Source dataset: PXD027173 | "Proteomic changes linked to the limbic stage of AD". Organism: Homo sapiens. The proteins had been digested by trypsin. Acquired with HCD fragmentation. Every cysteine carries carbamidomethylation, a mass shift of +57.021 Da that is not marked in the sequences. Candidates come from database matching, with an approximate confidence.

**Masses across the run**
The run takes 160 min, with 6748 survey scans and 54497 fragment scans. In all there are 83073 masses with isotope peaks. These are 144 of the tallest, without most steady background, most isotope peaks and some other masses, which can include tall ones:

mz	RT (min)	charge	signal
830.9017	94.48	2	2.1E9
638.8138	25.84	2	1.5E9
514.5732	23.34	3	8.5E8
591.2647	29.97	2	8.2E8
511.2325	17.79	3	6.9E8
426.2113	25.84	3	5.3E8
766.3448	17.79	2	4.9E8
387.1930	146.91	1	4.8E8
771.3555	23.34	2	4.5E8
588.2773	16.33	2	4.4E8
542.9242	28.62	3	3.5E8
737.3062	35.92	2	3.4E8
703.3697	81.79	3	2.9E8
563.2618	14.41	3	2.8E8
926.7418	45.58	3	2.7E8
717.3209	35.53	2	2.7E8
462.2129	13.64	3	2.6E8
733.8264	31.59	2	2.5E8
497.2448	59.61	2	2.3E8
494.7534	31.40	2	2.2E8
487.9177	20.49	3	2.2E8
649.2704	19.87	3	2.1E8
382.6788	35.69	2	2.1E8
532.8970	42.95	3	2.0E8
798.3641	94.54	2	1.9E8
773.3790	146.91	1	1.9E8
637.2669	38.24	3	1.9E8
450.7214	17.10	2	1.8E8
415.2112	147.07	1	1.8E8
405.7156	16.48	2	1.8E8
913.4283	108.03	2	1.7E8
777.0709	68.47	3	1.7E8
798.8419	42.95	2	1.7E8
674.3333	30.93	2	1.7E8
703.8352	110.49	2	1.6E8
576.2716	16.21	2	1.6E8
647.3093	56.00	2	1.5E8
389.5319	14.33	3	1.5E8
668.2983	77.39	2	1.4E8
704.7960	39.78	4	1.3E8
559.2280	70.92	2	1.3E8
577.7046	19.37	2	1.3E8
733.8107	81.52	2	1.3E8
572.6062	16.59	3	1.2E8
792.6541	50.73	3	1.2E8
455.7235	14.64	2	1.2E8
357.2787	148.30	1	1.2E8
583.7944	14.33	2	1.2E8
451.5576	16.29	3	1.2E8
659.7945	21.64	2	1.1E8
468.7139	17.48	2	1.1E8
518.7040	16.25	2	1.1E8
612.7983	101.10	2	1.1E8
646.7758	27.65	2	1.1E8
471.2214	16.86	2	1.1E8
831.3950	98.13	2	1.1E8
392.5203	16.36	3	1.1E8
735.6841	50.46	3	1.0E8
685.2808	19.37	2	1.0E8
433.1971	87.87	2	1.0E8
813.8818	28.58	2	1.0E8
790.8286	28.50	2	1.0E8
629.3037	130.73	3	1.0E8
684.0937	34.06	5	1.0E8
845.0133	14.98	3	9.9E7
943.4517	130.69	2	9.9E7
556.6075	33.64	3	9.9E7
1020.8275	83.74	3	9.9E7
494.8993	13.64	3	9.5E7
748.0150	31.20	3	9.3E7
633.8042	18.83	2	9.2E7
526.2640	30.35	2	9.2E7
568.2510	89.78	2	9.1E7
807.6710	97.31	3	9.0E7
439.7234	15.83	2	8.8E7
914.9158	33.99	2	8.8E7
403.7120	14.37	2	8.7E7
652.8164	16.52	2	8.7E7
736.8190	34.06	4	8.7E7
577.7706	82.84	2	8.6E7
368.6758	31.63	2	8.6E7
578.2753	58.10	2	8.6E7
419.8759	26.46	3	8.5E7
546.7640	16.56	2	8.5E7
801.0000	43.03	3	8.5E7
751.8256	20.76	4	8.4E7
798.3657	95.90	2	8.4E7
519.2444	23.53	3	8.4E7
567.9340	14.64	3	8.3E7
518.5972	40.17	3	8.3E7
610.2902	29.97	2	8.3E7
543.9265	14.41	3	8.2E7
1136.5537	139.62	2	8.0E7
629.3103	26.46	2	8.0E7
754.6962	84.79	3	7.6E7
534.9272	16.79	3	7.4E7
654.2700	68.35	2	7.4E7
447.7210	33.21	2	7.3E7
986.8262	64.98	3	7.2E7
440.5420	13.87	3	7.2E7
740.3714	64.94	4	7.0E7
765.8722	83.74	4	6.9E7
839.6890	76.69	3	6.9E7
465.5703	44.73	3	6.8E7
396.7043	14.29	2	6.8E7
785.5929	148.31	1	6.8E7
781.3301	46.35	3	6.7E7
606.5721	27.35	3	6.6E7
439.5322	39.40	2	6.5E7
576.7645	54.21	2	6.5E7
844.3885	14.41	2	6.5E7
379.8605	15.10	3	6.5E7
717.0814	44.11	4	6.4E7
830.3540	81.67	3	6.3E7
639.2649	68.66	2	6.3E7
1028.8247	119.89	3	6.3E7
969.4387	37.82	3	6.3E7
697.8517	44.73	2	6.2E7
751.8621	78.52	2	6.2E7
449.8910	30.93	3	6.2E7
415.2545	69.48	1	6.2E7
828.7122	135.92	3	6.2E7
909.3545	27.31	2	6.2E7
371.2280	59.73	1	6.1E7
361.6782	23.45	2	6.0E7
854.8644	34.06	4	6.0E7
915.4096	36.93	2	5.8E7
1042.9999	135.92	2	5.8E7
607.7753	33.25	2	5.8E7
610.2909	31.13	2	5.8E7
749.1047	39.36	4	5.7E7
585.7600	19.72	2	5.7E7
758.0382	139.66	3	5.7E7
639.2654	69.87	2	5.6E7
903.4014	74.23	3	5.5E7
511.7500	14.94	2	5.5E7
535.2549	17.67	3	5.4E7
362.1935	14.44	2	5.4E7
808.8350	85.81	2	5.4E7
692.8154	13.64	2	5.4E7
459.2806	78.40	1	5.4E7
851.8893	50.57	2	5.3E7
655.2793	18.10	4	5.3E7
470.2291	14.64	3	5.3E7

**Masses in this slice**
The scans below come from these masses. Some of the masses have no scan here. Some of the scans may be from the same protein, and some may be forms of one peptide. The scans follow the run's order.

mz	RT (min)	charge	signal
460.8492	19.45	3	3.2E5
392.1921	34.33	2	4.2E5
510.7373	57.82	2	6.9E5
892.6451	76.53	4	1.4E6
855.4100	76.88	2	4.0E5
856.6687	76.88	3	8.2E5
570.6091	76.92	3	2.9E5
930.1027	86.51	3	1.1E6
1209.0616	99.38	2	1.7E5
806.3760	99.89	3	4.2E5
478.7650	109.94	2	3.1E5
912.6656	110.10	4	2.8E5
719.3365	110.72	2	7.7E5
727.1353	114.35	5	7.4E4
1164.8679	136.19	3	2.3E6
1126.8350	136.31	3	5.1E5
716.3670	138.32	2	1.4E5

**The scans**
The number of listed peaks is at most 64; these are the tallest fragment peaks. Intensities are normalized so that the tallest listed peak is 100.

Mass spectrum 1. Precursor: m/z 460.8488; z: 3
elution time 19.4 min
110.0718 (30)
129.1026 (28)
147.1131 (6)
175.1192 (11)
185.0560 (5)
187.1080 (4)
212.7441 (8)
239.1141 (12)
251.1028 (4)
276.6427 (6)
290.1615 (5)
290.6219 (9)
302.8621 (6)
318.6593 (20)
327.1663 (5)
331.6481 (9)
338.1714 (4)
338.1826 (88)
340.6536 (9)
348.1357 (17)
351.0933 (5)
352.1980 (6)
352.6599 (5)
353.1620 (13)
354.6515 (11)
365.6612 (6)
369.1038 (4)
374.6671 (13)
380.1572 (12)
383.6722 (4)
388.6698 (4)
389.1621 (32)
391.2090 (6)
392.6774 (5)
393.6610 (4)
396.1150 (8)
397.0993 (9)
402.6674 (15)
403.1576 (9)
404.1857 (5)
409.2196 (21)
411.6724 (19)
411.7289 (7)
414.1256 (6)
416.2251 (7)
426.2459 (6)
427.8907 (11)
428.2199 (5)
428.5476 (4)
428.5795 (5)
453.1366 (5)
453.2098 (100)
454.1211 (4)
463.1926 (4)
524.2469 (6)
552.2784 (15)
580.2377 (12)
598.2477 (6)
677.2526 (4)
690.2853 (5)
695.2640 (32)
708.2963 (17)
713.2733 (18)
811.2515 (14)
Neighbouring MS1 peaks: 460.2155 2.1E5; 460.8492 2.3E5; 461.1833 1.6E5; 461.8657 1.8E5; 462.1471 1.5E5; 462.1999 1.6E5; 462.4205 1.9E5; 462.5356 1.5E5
Call: ESKSS(+79.97)DDVDYR
How sure: very low
Close rivals: ES(+79.97)KSSDDVDYR (very low); ESKS(+79.97)SDDVDYR (very low)
Too few site-determining ions to place the modification firmly.
Source protein: DmX-like protein 2 (DMXL2, Q8TDJ6)
Peak assignments, taking the likeliest candidate:
175.1192	y1
276.6427	y4++
327.1663	b3-H2O
338.1826	y2
453.2098	y3
552.2784	y4
811.2515	b7-H2O

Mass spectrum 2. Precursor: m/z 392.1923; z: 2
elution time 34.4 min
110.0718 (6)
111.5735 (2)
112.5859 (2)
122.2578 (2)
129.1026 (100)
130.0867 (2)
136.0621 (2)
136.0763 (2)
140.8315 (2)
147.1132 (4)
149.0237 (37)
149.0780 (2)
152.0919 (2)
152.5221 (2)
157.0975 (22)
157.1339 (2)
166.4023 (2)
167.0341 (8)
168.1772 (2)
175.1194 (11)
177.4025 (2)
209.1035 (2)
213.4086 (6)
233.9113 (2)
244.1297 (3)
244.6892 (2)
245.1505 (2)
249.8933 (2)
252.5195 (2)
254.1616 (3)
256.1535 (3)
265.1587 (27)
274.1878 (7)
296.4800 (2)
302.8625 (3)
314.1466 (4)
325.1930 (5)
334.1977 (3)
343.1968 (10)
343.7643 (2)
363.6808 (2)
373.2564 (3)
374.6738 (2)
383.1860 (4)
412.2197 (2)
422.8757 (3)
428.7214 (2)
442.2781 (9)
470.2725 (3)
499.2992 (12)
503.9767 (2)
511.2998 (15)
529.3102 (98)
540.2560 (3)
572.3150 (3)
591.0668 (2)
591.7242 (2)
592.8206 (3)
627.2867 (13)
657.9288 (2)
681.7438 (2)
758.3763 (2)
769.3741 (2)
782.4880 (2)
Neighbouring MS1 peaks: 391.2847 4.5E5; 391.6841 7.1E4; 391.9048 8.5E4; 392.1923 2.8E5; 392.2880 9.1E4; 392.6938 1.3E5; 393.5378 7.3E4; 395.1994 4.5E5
Call: GVSS(+79.97)VVR
How sure: very high
Source protein: Phosphorylase b kinase gamma catalytic chain, skeletal muscle/heart isoform (PHKG1, Q16816) (or a close relative)
Peak assignments:
129.1026	a2
157.0975	b2
175.1194	y1
244.1297	b3
265.1587	y5-H3PO4++
274.1878	y2
314.1466	y5++
363.6808	y6++
373.2564	y3
383.1860	precursor-H2O++
412.2197	b5-H3PO4
442.2781	y4-H3PO4
529.3102	y5-H3PO4
540.2560	y4
627.2867	y5

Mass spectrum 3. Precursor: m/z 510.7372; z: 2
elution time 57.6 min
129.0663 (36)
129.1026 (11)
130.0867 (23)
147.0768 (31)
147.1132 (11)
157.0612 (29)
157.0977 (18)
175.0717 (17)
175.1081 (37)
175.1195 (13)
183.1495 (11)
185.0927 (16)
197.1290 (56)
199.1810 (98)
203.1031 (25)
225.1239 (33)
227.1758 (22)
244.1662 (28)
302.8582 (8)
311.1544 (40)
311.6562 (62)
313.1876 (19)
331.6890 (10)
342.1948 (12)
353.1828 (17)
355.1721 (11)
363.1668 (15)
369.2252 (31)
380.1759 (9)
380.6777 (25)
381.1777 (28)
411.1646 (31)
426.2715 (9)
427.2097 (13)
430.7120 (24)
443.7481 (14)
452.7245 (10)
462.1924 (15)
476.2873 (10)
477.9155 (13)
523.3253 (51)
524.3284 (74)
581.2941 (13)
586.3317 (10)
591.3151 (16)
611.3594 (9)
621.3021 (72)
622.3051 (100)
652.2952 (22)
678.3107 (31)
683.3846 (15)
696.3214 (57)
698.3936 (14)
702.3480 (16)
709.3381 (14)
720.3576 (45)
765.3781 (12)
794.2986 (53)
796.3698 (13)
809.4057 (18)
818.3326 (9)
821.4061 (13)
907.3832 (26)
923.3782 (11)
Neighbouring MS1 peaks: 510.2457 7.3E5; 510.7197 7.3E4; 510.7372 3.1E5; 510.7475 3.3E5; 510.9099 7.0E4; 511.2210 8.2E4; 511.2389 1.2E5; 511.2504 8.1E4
Call: LLDTS(+79.97)TYK
How sure: low
Close rivals: LLDT(+79.97)STYK (very low); LLDTST(+79.97)YK (very low)
Too few site-determining ions to place the modification firmly.
Source protein: Phosphomevalonate kinase (PMVK, Q15126)
Peak assignments, taking the likeliest candidate:
129.1026	y1-H2O
130.0867	y1-NH3
147.1132	y1
199.1810	a2
227.1758	b2
581.2941	y5-H3PO4
696.3214	y6-H3PO4
794.2986	y6
809.4057	y7-H3PO4
907.3832	y7

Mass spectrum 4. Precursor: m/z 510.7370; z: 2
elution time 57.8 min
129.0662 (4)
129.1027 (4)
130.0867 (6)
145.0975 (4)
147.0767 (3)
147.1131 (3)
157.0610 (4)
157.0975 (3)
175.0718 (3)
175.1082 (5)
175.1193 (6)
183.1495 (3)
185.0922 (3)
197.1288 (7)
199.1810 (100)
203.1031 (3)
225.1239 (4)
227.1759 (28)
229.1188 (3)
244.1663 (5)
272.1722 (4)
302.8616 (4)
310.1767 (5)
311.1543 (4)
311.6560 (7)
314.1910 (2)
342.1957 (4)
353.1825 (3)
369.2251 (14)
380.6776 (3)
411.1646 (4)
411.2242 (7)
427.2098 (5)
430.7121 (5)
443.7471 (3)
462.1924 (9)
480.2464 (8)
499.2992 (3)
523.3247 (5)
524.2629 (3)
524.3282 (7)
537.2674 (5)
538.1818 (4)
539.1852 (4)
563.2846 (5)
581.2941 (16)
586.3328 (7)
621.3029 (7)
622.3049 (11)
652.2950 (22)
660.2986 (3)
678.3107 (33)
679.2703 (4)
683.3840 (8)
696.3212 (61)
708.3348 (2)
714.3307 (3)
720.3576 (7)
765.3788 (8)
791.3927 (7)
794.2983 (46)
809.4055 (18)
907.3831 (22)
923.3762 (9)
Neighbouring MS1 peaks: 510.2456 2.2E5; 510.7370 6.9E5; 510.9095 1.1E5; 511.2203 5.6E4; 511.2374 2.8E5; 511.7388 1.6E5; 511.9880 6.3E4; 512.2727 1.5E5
Call: LLDTS(+79.97)TYK
How sure: moderate
Close rivals: LLDT(+79.97)STYK (very low)
Too few site-determining ions to place the modification firmly.
Source protein: Phosphomevalonate kinase (PMVK, Q15126)
Peak assignments, taking the likeliest candidate:
129.1027	y1-H2O
130.0867	y1-NH3
147.1131	y1
199.1810	a2
227.1759	b2
229.1188	int. LD
310.1767	y2
411.2242	y3
480.2464	y4-H3PO4
581.2941	y5-H3PO4
679.2703	y5
696.3212	y6-H3PO4
794.2983	y6
809.4055	y7-H3PO4
907.3831	y7

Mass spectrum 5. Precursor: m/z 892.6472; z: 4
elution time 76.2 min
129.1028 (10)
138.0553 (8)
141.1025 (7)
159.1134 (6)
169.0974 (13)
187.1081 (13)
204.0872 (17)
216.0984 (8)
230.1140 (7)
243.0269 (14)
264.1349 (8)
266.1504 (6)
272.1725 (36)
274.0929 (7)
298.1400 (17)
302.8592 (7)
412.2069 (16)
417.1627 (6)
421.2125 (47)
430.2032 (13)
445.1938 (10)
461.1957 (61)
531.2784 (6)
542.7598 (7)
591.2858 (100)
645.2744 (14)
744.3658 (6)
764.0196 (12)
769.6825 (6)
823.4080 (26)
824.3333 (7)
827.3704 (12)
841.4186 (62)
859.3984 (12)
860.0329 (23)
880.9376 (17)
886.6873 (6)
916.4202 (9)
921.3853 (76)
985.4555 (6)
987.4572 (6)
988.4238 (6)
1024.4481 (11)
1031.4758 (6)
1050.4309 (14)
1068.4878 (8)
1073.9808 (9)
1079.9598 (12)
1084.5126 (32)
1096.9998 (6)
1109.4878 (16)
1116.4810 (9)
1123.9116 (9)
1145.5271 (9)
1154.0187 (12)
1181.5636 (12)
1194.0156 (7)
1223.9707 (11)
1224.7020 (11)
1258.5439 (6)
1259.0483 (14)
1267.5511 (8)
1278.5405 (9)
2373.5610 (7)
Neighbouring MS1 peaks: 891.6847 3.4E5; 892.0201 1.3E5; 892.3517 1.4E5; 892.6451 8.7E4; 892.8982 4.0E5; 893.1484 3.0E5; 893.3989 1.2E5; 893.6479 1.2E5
Call: VEPPS(+79.97)PPEGPPNPGPDGGKQDGEAPPAGPCAPATDK
How sure: high
Source protein: CRACD-like protein (CRACDL, Q6NV74)
Peak assignments:
129.1028	y1-H2O
266.1504	int. APP
298.1400	int. EAP
430.2032	y8++
531.2784	y5
542.7598	y11++
591.2858	y12++
764.0196	y24+++
859.3984	y8
916.4202	y9
987.4572	y10
1068.4878	y22++
1084.5126	y11
1096.9998	y23++
1145.5271	y24++
1181.5636	y12
1194.0156	b24++
1278.5405	b12

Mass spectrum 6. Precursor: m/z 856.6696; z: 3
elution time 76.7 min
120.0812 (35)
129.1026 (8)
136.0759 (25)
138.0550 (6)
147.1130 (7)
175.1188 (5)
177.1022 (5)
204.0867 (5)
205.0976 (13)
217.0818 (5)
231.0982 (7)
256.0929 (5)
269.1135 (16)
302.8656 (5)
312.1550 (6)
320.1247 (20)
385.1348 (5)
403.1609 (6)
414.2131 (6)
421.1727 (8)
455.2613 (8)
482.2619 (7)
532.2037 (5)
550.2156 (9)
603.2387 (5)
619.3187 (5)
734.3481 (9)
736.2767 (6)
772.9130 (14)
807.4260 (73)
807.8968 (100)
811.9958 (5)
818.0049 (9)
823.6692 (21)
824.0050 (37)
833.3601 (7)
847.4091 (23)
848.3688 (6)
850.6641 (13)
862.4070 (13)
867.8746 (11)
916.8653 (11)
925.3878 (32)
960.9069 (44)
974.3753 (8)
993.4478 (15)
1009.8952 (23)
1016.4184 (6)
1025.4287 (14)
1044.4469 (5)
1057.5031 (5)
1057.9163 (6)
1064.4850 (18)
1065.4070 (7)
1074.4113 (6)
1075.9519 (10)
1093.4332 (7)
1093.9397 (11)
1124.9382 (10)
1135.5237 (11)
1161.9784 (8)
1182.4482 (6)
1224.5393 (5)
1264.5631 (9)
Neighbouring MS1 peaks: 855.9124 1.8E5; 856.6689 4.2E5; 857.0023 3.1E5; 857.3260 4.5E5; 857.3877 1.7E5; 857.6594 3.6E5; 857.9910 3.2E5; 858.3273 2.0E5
Call: FGDTEADSS(+79.97)NAEEAAMQDHSTFK
How sure: low
Close rivals: FGDTEADS(+79.97)SNAEEAAMQDHSTFK (low)
Too few site-determining ions to place the modification firmly.
Source protein: DmX-like protein 2 (DMXL2, Q8TDJ6)
Peak assignments, taking the likeliest candidate:
120.0812	imm. F
129.1026	y1-H2O
147.1130	y1
177.1022	a2
205.0976	b2
217.0818	int. DT
231.0982	int. TE
320.1247	b3
403.1609	b4-H2O
421.1727	b4
482.2619	y4
532.2037	b5-H2O
550.2156	b5
603.2387	b6-H2O
619.3187	y5
734.3481	y6
736.2767	b7
824.0050	precursor-H3PO4+++
850.6641	precursor-H2O+++
862.4070	y7
867.8746	y16-H3PO4++
916.8653	y16++
925.3878	y17-H3PO4++
960.9069	y18-H3PO4++
974.3753	y17++
993.4478	y8
1009.8952	y18++
1025.4287	y19-H3PO4++
1064.4850	y9
1065.4070	y19-H2O++
1074.4113	y19++
1075.9519	y20-H3PO4++
1124.9382	y20++
1135.5237	y10
1161.9784	y22-H3PO4++
1182.4482	y21++
1264.5631	y11

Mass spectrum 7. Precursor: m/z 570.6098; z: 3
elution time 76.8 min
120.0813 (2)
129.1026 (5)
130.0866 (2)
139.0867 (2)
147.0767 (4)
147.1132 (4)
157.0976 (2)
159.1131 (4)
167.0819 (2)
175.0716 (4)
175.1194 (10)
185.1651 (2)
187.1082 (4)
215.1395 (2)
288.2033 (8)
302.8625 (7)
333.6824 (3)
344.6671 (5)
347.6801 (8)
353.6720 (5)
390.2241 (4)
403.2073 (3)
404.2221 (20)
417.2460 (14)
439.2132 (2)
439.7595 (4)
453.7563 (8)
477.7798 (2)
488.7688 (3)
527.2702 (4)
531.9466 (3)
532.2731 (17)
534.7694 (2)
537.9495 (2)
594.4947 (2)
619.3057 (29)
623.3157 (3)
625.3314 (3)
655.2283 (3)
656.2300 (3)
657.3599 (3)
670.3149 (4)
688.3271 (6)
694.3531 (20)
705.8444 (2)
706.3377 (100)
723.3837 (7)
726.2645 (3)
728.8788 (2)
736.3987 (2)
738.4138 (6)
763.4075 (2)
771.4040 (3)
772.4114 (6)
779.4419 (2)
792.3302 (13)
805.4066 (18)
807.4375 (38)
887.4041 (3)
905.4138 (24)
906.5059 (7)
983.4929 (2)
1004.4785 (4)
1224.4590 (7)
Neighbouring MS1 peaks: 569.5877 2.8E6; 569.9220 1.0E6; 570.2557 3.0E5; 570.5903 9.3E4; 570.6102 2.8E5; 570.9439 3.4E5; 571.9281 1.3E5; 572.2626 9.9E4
Call: S(+79.97)PIREELVSSDELR
How sure: very high
Source protein: Oxidation resistance protein 1 (OXR1, Q8N573)
Peak assignments:
147.0767	int. SS-CO
159.1131	int. VS-CO
167.0819	b2-H3PO4
175.0716	int. SS
175.1194	y1
187.1082	int. VS
288.2033	y2
344.6671	y6-H2O++
347.6801	b6-H3PO4++
353.6720	y6++
403.2073	y7++
404.2221	b7-H3PO4++
417.2460	y3
453.7563	b8-H3PO4++
532.2731	y4
537.9495	precursor-H3PO4+++
619.3057	y5
625.3314	int. PIREE
688.3271	y6-H2O
694.3531	b6-H3PO4
706.3377	y6
723.3837	y12++
738.4138	int. PIREEL
792.3302	b6
805.4066	y7
807.4375	b7-H3PO4
887.4041	b7-H2O
905.4138	b7
906.5059	b8-H3PO4
1004.4785	b8

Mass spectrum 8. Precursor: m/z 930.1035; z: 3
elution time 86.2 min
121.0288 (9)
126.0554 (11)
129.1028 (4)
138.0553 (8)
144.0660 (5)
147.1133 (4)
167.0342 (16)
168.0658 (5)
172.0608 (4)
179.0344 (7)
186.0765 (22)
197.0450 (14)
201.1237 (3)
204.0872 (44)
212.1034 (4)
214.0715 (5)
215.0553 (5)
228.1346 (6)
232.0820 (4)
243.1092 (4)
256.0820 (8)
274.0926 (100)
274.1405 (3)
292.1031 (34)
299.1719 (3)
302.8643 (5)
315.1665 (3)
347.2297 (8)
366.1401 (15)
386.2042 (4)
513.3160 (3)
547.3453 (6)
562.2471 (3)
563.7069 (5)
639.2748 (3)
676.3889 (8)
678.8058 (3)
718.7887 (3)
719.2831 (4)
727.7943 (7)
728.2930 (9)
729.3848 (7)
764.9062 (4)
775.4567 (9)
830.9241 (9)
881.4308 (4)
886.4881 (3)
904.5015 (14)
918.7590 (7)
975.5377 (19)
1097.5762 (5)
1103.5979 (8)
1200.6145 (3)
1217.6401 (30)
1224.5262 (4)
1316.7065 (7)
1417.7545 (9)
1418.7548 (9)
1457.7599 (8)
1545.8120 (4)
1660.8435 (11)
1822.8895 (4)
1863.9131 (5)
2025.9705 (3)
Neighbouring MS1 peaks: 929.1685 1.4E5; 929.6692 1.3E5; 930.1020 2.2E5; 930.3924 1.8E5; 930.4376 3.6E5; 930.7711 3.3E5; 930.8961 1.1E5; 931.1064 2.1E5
Call: QDKS(+79.97)SGASSESVQTVNQAEVESLTVK
How sure: very low
Close rivals: QDKSS(+79.97)GASSESVQTVNQAEVESLTVK (very low); QDKSSGAS(+79.97)SESVQTVNQAEVESLTVK (very low); QDKSSGASSES(+79.97)VQTVNQAEVESLTVK (very low)
Too few site-determining ions to place the modification firmly.
Source protein: Oxidation resistance protein 1 (OXR1, Q8N573), if the peptide is right
Peak assignments, taking the likeliest candidate:
129.1028	y1-H2O
147.1133	y1
315.1665	int. SVQ
347.2297	y3
547.3453	y5
563.7069	b11-H2O++
676.3889	y6
727.7943	b14-H2O++
728.2930	b14-NH3++
775.4567	y7
886.4881	y8-H2O
904.5015	y8
975.5377	y9
1103.5979	y10
1200.6145	y11-NH3
1217.6401	y11
1316.7065	y12
1417.7545	y13
1418.7548	y13 isotope
1545.8120	y14

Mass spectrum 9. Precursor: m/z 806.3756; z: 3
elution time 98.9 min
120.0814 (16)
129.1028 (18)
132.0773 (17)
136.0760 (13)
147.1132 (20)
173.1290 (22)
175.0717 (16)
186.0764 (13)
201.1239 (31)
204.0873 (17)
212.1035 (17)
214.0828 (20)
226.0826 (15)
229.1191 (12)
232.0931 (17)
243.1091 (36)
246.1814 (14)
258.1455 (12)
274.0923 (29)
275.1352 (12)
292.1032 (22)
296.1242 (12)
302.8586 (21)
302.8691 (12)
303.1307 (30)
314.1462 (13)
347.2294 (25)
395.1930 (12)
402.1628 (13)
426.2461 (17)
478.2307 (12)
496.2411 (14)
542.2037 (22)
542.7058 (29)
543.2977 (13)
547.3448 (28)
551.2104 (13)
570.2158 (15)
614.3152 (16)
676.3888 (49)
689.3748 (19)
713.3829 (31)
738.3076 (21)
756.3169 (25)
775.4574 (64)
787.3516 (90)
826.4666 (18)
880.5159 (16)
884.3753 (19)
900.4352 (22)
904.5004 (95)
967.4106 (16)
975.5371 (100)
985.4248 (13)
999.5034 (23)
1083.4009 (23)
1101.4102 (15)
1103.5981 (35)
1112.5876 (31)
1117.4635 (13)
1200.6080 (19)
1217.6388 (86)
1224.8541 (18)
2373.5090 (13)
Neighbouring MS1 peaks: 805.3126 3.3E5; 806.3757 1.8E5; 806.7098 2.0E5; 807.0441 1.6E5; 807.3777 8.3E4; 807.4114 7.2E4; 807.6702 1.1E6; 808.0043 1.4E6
Call: SSGASSES(+79.97)VQTVNQAEVESLTVK
How sure: low
Close rivals: SSGASS(+79.97)ESVQTVNQAEVESLTVK (very low); SSGAS(+79.97)SESVQTVNQAEVESLTVK (very low)
Too few site-determining ions to place the modification firmly.
Source protein: Oxidation resistance protein 1 (OXR1, Q8N573)
Peak assignments, taking the likeliest candidate:
129.1028	y1-H2O
147.1132	y1
173.1290	int. TV-CO
175.0717	b2
201.1239	int. TV
214.0828	b3-H2O
229.1191	int. EV
232.0931	b3
243.1091	int. NQ
246.1814	y2
275.1352	a4
303.1307	b4
314.1462	int. NQA
347.2294	y3
543.2977	y10-H2O++
547.3448	y5
676.3888	y6
775.4574	y7
904.5004	y8
975.5371	y9
1083.4009	b11-H2O
1101.4102	b11
1103.5981	y10
1200.6080	y11-NH3
1217.6388	y11

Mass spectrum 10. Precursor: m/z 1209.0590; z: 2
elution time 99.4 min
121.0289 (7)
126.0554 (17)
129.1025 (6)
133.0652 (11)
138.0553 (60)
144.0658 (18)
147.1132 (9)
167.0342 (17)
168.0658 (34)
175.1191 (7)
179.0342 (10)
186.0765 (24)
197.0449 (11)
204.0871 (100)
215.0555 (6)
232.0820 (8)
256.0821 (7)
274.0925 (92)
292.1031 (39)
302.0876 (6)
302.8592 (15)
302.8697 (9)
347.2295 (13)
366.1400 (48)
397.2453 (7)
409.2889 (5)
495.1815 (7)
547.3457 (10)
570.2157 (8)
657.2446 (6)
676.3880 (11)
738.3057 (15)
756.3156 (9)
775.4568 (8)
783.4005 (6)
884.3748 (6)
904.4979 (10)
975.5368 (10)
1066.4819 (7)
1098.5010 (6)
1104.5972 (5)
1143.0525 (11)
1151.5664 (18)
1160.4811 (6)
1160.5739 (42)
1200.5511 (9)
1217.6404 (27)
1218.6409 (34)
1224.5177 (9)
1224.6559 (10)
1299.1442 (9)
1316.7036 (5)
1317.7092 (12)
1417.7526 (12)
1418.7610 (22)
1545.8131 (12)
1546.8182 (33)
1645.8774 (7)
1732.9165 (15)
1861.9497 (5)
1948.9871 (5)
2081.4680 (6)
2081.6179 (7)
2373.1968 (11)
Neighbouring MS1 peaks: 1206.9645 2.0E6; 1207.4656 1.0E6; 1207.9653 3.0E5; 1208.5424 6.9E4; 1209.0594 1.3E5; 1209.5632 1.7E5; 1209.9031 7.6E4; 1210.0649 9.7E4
Call: S(+79.97)SGASSESVQTVNQAEVESLTVK
How sure: low
Close rivals: SSGAS(+79.97)SESVQTVNQAEVESLTVK (very low); SSGASSES(+79.97)VQTVNQAEVESLTVK (very low); SSGASS(+79.97)ESVQTVNQAEVESLTVK (very low)
Too few site-determining ions to place the modification firmly.
Source protein: Oxidation resistance protein 1 (OXR1, Q8N573)
Peak assignments, taking the likeliest candidate:
129.1025	y1-H2O
147.1132	y1
347.2295	y3
547.3457	y5
676.3880	y6
775.4568	y7
904.4979	y8
975.5368	y9
1200.5511	precursor-NH3++
1217.6404	y11
1218.6409	y11 isotope
1316.7036	y12
1417.7526	y13
1545.8131	y14

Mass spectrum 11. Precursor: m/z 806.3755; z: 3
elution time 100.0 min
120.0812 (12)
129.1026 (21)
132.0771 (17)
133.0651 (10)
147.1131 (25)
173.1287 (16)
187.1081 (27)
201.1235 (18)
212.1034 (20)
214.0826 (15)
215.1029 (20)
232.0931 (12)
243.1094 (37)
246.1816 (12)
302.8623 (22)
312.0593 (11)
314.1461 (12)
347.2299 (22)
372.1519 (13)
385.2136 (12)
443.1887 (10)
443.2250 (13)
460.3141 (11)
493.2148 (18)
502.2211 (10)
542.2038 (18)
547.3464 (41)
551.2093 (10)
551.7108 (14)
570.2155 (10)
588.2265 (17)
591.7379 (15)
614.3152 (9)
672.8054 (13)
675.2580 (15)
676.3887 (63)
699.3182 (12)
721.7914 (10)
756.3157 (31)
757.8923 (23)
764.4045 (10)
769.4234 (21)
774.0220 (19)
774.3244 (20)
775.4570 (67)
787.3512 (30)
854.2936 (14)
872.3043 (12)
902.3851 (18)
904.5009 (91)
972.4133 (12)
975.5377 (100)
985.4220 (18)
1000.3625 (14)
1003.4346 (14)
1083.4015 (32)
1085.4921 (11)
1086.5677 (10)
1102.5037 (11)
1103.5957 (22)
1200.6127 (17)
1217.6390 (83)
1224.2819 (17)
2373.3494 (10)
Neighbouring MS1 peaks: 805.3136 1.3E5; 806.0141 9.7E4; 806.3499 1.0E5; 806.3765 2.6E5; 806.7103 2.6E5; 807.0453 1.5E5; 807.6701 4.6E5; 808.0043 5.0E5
Call: SSGAS(+79.97)SESVQTVNQAEVESLTVK
How sure: very low
Close rivals: SSGASS(+79.97)ESVQTVNQAEVESLTVK (very low); S(+79.97)SGASSESVQTVNQAEVESLTVK (very low); SS(+79.97)GASSESVQTVNQAEVESLTVK (very low)
Too few site-determining ions to place the modification firmly.
Source protein: Oxidation resistance protein 1 (OXR1, Q8N573)
Peak assignments, taking the likeliest candidate:
129.1026	y1-H2O
147.1131	y1
173.1287	int. TV-CO
187.1081	int. SV
201.1235	int. TV
214.0826	b3-H2O
232.0931	b3
243.1094	int. NQ
246.1816	y2
314.1461	int. NQA
347.2299	y3
372.1519	b5-H3PO4
443.1887	int. NQAE
443.2250	int. QTVN
460.3141	y4
547.3464	y5
588.2265	b7-H3PO4
675.2580	b8-H3PO4
676.3887	y6
764.4045	y14-H2O++
774.3244	b9-H3PO4
775.4570	y7
854.2936	b9-H2O
872.3043	b9
902.3851	b10-H3PO4
904.5009	y8
975.5377	y9
1000.3625	b10
1003.4346	b11-H3PO4
1083.4015	b11-H2O
1086.5677	y10-NH3
1102.5037	b12-H3PO4
1103.5957	y10
1200.6127	y11-NH3
1217.6390	y11

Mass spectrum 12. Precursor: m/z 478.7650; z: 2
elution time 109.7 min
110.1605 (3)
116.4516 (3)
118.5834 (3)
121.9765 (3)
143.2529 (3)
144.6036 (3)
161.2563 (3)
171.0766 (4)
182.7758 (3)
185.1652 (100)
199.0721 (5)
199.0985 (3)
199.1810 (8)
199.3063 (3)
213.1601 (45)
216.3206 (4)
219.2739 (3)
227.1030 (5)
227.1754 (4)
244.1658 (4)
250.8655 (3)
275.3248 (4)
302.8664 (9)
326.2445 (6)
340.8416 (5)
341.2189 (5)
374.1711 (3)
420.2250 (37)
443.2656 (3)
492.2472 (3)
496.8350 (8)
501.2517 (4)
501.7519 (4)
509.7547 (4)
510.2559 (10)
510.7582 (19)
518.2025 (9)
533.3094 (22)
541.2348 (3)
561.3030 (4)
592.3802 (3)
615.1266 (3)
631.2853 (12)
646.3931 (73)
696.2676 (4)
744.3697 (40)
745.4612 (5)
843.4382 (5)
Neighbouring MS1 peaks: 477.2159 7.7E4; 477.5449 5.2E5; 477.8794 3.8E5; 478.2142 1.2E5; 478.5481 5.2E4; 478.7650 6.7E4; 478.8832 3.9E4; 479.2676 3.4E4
Call: LVLLFS(+79.97)GK
How sure: very high
Source protein: Phosphomevalonate kinase (PMVK, Q15126)
Peak assignments:
185.1652	a2
199.1810	int. LL-CO
213.1601	b2
227.1754	int. LL
326.2445	b3
420.2250	y4-H3PO4
518.2025	y4
533.3094	y5-H3PO4
631.2853	y5
646.3931	y6-H3PO4
744.3697	y6
745.4612	y7-H3PO4
843.4382	y7

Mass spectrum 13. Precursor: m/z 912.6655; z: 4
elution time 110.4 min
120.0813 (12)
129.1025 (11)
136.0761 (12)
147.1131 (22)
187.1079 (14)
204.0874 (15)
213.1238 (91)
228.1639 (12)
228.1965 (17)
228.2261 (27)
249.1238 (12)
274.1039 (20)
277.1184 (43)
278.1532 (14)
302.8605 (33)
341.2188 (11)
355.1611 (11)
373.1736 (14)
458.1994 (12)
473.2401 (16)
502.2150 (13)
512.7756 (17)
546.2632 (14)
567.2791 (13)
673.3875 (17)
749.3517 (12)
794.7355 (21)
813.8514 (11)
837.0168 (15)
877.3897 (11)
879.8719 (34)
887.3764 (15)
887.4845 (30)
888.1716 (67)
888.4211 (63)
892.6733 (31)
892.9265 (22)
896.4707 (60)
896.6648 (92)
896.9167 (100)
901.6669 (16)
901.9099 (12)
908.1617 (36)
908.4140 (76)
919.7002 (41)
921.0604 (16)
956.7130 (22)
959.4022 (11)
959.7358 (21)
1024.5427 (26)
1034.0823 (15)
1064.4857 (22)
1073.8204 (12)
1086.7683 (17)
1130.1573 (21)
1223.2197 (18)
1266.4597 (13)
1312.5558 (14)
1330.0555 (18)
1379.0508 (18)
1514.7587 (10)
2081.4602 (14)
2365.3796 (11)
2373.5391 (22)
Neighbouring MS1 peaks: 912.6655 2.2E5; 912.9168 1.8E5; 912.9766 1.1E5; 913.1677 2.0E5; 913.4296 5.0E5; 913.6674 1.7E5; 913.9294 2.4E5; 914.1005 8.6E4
Call: RGEDAGM(+15.99)SSEDDGLPRS(+79.97)PPEMSLLHDVGPGTTIK
How sure: moderate
Source protein: CRACD-like protein (CRACDL, Q6NV74), if the peptide is right
Peak assignments:
129.1025	y1-H2O
147.1131	y1
458.1994	b4
512.7756	y10++
673.3875	y7
794.7355	y22+++
879.8719	b17-H3PO4++
887.4845	y9
888.1716	precursor-H3PO4++++
888.4211	precursor-H3PO4++++ isotope
896.4707	y17++
896.6648	precursor-CH4SO++++
896.9167	precursor-CH4SO++++ isotope
908.1617	precursor-H2O++++
908.4140	precursor-NH3++++
921.0604	b25+++
959.4022	b26+++
959.7358	b26+++ isotope
1024.5427	y10
1130.1573	b32+++
1266.4597	b12
1312.5558	b24++

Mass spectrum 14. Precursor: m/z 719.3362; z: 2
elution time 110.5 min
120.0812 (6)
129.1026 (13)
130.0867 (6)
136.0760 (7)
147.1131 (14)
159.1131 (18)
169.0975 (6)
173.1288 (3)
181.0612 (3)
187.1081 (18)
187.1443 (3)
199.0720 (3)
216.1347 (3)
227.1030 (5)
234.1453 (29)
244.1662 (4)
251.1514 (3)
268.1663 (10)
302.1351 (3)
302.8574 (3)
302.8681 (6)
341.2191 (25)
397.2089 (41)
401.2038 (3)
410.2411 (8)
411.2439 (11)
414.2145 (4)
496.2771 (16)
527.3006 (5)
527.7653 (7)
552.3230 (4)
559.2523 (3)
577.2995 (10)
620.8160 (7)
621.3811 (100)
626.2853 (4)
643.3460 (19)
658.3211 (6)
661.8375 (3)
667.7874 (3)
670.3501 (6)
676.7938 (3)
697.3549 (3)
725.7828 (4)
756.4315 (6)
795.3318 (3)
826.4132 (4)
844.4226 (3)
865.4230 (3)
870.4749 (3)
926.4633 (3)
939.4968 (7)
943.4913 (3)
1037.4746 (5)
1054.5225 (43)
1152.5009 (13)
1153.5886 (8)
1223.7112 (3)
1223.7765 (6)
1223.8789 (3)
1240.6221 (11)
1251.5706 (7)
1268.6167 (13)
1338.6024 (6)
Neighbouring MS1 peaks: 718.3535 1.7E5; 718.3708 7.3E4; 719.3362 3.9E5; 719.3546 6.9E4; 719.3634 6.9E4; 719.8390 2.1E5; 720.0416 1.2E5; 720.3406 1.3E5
Call: VSVDS(+79.97)NLFVYSK
How sure: very high
Source protein: DmX-like protein 2 (DMXL2, Q8TDJ6)
Peak assignments:
120.0812	imm. F
129.1026	y1-H2O
130.0867	y1-NH3
136.0760	imm. Y
147.1131	y1
159.1131	a2
169.0975	b2-H2O
187.1081	b2
216.1347	y2-H2O
234.1453	y2
268.1663	b3-H2O
302.1351	int. SVD
397.2089	y3
401.2038	b4
496.2771	y4
527.7653	y9-H3PO4++
577.2995	y10-H3PO4++
620.8160	y11-H3PO4++
626.2853	y10++
643.3460	y5
670.3501	precursor-H3PO4++
697.3549	b7-H3PO4
756.4315	y6
795.3318	b7
844.4226	b8-H3PO4
870.4749	y7
939.4968	y8-H3PO4
943.4913	b9-H3PO4
1037.4746	y8
1054.5225	y9-H3PO4
1152.5009	y9
1153.5886	y10-H3PO4
1240.6221	y11-H3PO4
1251.5706	y10
1338.6024	y11

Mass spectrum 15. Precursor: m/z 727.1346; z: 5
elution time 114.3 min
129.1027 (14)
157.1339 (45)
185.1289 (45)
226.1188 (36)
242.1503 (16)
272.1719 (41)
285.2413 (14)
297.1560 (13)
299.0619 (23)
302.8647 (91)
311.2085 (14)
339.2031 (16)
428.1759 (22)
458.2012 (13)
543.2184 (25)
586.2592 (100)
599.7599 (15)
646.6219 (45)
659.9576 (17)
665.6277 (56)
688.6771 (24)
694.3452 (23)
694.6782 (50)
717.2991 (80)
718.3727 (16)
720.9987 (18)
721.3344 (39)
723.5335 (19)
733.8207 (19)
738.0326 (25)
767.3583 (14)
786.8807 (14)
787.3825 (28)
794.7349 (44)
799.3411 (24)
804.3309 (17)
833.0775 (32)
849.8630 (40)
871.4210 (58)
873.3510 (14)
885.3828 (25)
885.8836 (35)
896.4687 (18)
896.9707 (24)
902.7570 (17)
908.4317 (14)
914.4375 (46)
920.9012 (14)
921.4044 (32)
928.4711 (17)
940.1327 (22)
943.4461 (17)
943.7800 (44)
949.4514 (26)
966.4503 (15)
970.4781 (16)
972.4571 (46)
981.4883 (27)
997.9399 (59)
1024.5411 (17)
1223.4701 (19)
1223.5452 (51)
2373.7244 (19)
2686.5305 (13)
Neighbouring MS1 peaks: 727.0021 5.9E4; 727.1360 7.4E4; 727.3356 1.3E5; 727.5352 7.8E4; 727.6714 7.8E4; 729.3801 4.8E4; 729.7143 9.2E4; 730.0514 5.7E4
Call: RGEDAGMSS(+79.97)EDDGLPRSPPEMSLLHDVGPGTTIK
How sure: low
Close rivals: RGEDAGMSSEDDGLPRS(+79.97)PPEMSLLHDVGPGTTIK (very low)
Too few site-determining ions to place the modification firmly.
Source protein: CRACD-like protein (CRACDL, Q6NV74), if the peptide is right
Peak assignments, taking the likeliest candidate:
129.1027	y1-H2O
458.2012	b4
586.2592	b6
717.2991	b7
723.5335	precursor-H2O^5
804.3309	b8
873.3510	b9-H3PO4
896.4687	y17++
896.9707	y17++ isotope
943.4461	y26+++
943.7800	y26+++ isotope
972.4571	y27+++
1024.5411	y10

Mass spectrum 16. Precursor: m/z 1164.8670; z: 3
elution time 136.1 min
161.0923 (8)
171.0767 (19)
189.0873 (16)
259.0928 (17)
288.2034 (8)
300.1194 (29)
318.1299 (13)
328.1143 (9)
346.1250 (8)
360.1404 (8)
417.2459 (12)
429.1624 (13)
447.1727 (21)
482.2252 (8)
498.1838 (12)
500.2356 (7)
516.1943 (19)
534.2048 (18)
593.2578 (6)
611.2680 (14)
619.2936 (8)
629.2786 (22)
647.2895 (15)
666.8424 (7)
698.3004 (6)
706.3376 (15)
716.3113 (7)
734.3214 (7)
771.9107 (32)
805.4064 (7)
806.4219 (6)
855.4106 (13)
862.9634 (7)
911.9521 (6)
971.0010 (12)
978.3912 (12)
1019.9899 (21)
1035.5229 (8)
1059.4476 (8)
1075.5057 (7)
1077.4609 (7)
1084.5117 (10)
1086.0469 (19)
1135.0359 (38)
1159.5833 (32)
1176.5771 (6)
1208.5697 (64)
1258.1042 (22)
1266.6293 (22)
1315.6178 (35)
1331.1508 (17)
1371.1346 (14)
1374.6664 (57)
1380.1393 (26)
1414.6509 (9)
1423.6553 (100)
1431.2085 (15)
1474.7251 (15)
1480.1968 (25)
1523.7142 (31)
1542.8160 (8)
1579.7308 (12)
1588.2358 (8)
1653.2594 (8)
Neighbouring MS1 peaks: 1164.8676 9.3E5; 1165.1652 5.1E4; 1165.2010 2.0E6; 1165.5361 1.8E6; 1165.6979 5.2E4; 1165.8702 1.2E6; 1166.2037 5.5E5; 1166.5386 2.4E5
Relative to scan 7, this peptide measures about 1782.77 Da heavier. Shared peaks include scan 7's y2, y3, y6 and y7.
Call: STEESLSEDVFTESELS(+79.97)PIREELVSSDELR
How sure: very high
Source protein: Oxidation resistance protein 1 (OXR1, Q8N573)
Peak assignments:
161.0923	a2
171.0767	b2-H2O
189.0873	b2
259.0928	int. EE
288.2034	y2
300.1194	b3-H2O
318.1299	b3
328.1143	int. EES-H2O
346.1250	int. EES
360.1404	int. TEE
417.2459	y3
429.1624	b4-H2O
447.1727	b4
516.1943	b5-H2O
534.2048	b5
619.2936	a6
629.2786	b6-H2O
647.2895	b6
666.8424	y11++
706.3376	y6
716.3113	b7-H2O
734.3214	b7
771.9107	y13++
805.4064	y7
806.4219	y14-H3PO4++
855.4106	y14++
862.9634	y15-H3PO4++
911.9521	y15++
971.0010	y17-H3PO4++
978.3912	b9
1019.9899	y17++
1035.5229	y18-H3PO4++
1059.4476	b10-H2O
1075.5057	y18-H2O++
1077.4609	b10
1084.5117	y18++
1086.0469	y19-H3PO4++
1135.0359	y19++
1159.5833	y20-H3PO4++
1176.5771	y10
1208.5697	y20++
1258.1042	y21++
1266.6293	y22-H3PO4++
1315.6178	y22++
1331.1508	y23-H3PO4++
1371.1346	y23-H2O++
1374.6664	y24-H3PO4++
1380.1393	y23++
1414.6509	y24-H2O++
1423.6553	y24++
1431.2085	y25-H3PO4++
1474.7251	y26-H3PO4++
1480.1968	y25++
1523.7142	y26++
1542.8160	y13
1579.7308	y27-NH3++
1588.2358	y27++

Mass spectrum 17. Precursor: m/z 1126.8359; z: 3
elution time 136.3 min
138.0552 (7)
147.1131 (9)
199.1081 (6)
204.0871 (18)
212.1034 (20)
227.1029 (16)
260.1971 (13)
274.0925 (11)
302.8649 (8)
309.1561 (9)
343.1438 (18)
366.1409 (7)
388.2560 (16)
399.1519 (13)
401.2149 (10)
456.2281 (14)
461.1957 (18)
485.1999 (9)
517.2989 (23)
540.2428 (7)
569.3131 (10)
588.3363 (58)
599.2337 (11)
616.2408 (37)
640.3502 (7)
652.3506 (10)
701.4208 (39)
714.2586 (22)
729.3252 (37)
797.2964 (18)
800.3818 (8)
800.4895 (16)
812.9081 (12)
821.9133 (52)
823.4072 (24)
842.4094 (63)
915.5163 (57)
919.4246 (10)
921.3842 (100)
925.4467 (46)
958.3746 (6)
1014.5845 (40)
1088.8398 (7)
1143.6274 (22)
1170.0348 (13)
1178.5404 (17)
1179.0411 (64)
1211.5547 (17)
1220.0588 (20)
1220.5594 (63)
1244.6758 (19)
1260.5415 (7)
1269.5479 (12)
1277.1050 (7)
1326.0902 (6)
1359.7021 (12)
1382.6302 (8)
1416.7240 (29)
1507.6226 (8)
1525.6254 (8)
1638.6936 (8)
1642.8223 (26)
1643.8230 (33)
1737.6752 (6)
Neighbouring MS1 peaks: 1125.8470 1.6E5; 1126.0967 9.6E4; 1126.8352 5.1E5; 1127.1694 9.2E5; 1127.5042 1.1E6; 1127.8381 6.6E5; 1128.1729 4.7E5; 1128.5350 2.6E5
Call: ASDPNMLLT(+79.97)PQEEDDPEGDTEVDVIAEQLK
How sure: very high
Source protein: DmX-like protein 2 (DMXL2, Q8TDJ6)
Peak assignments:
147.1131	y1
199.1081	int. PE-CO
212.1034	int. PN
227.1029	int. PE
260.1971	y2
343.1438	int. PNM
388.2560	y3
399.1519	int. DPEG
456.2281	int. PNML
485.1999	b5
517.2989	y4
569.3131	int. PNMLL
588.3363	y5
599.2337	int. PQEED
616.2408	b6
701.4208	y6
714.2586	int. PQEEDD
729.3252	b7
800.4895	y7
812.9081	y15-H2O++
821.9133	y15++
842.4094	b8
915.5163	y8
925.4467	b9-H3PO4
1014.5845	y9
1143.6274	y10
1170.0348	y21-NH3++
1178.5404	y21++
1220.0588	y22-H3PO4++
1244.6758	y11
1260.5415	y22-NH3++
1359.7021	y12
1416.7240	y13
1638.6936	b15-H3PO4
1642.8223	y15
1643.8230	y15 isotope

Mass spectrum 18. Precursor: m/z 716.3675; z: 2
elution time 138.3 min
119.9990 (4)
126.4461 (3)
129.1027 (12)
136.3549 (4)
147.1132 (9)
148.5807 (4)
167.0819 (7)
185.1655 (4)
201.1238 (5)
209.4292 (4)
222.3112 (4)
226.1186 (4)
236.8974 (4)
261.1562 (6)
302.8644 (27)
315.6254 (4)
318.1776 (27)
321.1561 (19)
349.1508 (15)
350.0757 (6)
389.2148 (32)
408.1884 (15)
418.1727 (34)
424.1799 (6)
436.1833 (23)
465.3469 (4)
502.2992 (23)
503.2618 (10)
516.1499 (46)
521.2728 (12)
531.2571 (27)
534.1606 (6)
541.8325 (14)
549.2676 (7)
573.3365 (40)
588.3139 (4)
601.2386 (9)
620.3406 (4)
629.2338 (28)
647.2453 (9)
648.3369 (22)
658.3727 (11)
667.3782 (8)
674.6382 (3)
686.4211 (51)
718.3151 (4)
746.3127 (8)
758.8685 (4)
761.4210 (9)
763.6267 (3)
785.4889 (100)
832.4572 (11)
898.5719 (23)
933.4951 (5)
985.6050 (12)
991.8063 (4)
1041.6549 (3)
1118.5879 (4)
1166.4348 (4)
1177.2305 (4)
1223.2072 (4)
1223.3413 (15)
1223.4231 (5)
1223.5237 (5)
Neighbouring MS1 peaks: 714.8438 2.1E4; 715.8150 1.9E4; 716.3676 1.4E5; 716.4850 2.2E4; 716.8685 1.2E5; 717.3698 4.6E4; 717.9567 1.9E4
Call: (-17.03)-QAS(+79.97)PSIVIALAGNK
How sure: very high
Source protein: Ras-related protein Rab-5B (RAB5B, P61020)
Peak assignments:
129.1027	y1-H2O
147.1132	y1
201.1238	int. SI
261.1562	y2
318.1776	y3
349.1508	b4-H3PO4
350.0757	b3
389.2148	y4
436.1833	b5-H3PO4
502.2992	y5
516.1499	b5-H2O
534.1606	b5
541.8325	y11++
549.2676	b6-H3PO4
573.3365	y6
629.2338	b6-H2O
647.2453	b6
648.3369	b7-H3PO4
667.3782	precursor-H3PO4++
686.4211	y7
718.3151	a7
746.3127	b7
761.4210	b8-H3PO4
785.4889	y8
832.4572	b9-H3PO4
898.5719	y9
985.6050	y10

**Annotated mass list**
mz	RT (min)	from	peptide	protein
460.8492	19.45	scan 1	ESKSS(+79.97)DDVDYR (site uncertain)	DMXL2
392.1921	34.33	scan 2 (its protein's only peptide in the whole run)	GVSS(+79.97)VVR	PHKG1 (or a close relative) (rests on one peptide)
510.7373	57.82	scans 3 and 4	LLDTS(+79.97)TYK (site uncertain)	PMVK
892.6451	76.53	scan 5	VEPPS(+79.97)PPEGPPNPGPDGGKQDGEAPPAGPCAPATDK	CRACDL
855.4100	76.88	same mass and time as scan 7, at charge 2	S(+79.97)PIREELVSSDELR	OXR1
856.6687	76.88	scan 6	FGDTEADSS(+79.97)NAEEAAMQDHSTFK (site uncertain)	DMXL2
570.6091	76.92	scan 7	S(+79.97)PIREELVSSDELR	OXR1
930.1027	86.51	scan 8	QDKS(+79.97)SGASSESVQTVNQAEVESLTVK (only a guess)	OXR1, if the peptide is right
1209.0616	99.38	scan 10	S(+79.97)SGASSESVQTVNQAEVESLTVK (site uncertain)	OXR1
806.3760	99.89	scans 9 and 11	SSGASSES(+79.97)VQTVNQAEVESLTVK (site uncertain)	OXR1
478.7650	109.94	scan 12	LVLLFS(+79.97)GK	PMVK
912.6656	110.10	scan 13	RGEDAGM(+15.99)SSEDDGLPRS(+79.97)PPEMSLLHDVGPGTTIK (uncertain)	CRACDL, if the peptide is right
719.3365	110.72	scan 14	VSVDS(+79.97)NLFVYSK	DMXL2
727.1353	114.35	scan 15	RGEDAGMSS(+79.97)EDDGLPRSPPEMSLLHDVGPGTTIK (only a guess)	CRACDL, if the peptide is right
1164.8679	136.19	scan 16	STEESLSEDVFTESELS(+79.97)PIREELVSSDELR	OXR1
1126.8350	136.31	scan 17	ASDPNMLLT(+79.97)PQEEDDPEGDTEVDVIAEQLK	DMXL2
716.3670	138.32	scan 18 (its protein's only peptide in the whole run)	(-17.03)-QAS(+79.97)PSIVIALAGNK	RAB5B (rests on one peptide)

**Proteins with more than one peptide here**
- Scans 1, 6, 14 and 17: 4 peptides of DmX-like protein 2 (DMXL2, Q8TDJ6). These scans cover residues 1139-1150, 1280-1302, 2014-2043 and 2708-2718 of its 3036 residues.
- Scans 3, 4 and 12: 2 peptides of Phosphomevalonate kinase (PMVK, Q15126). These scans cover residues 10-17 and 62-69 of its 192 residues.
- Scans 7, 9, 10, 11 and 16: 3 peptides of Oxidation resistance protein 1 (OXR1, Q8N573). These scans cover residues 330-359 and 363-385 of its 874 residues. Scan 8 may belong here too.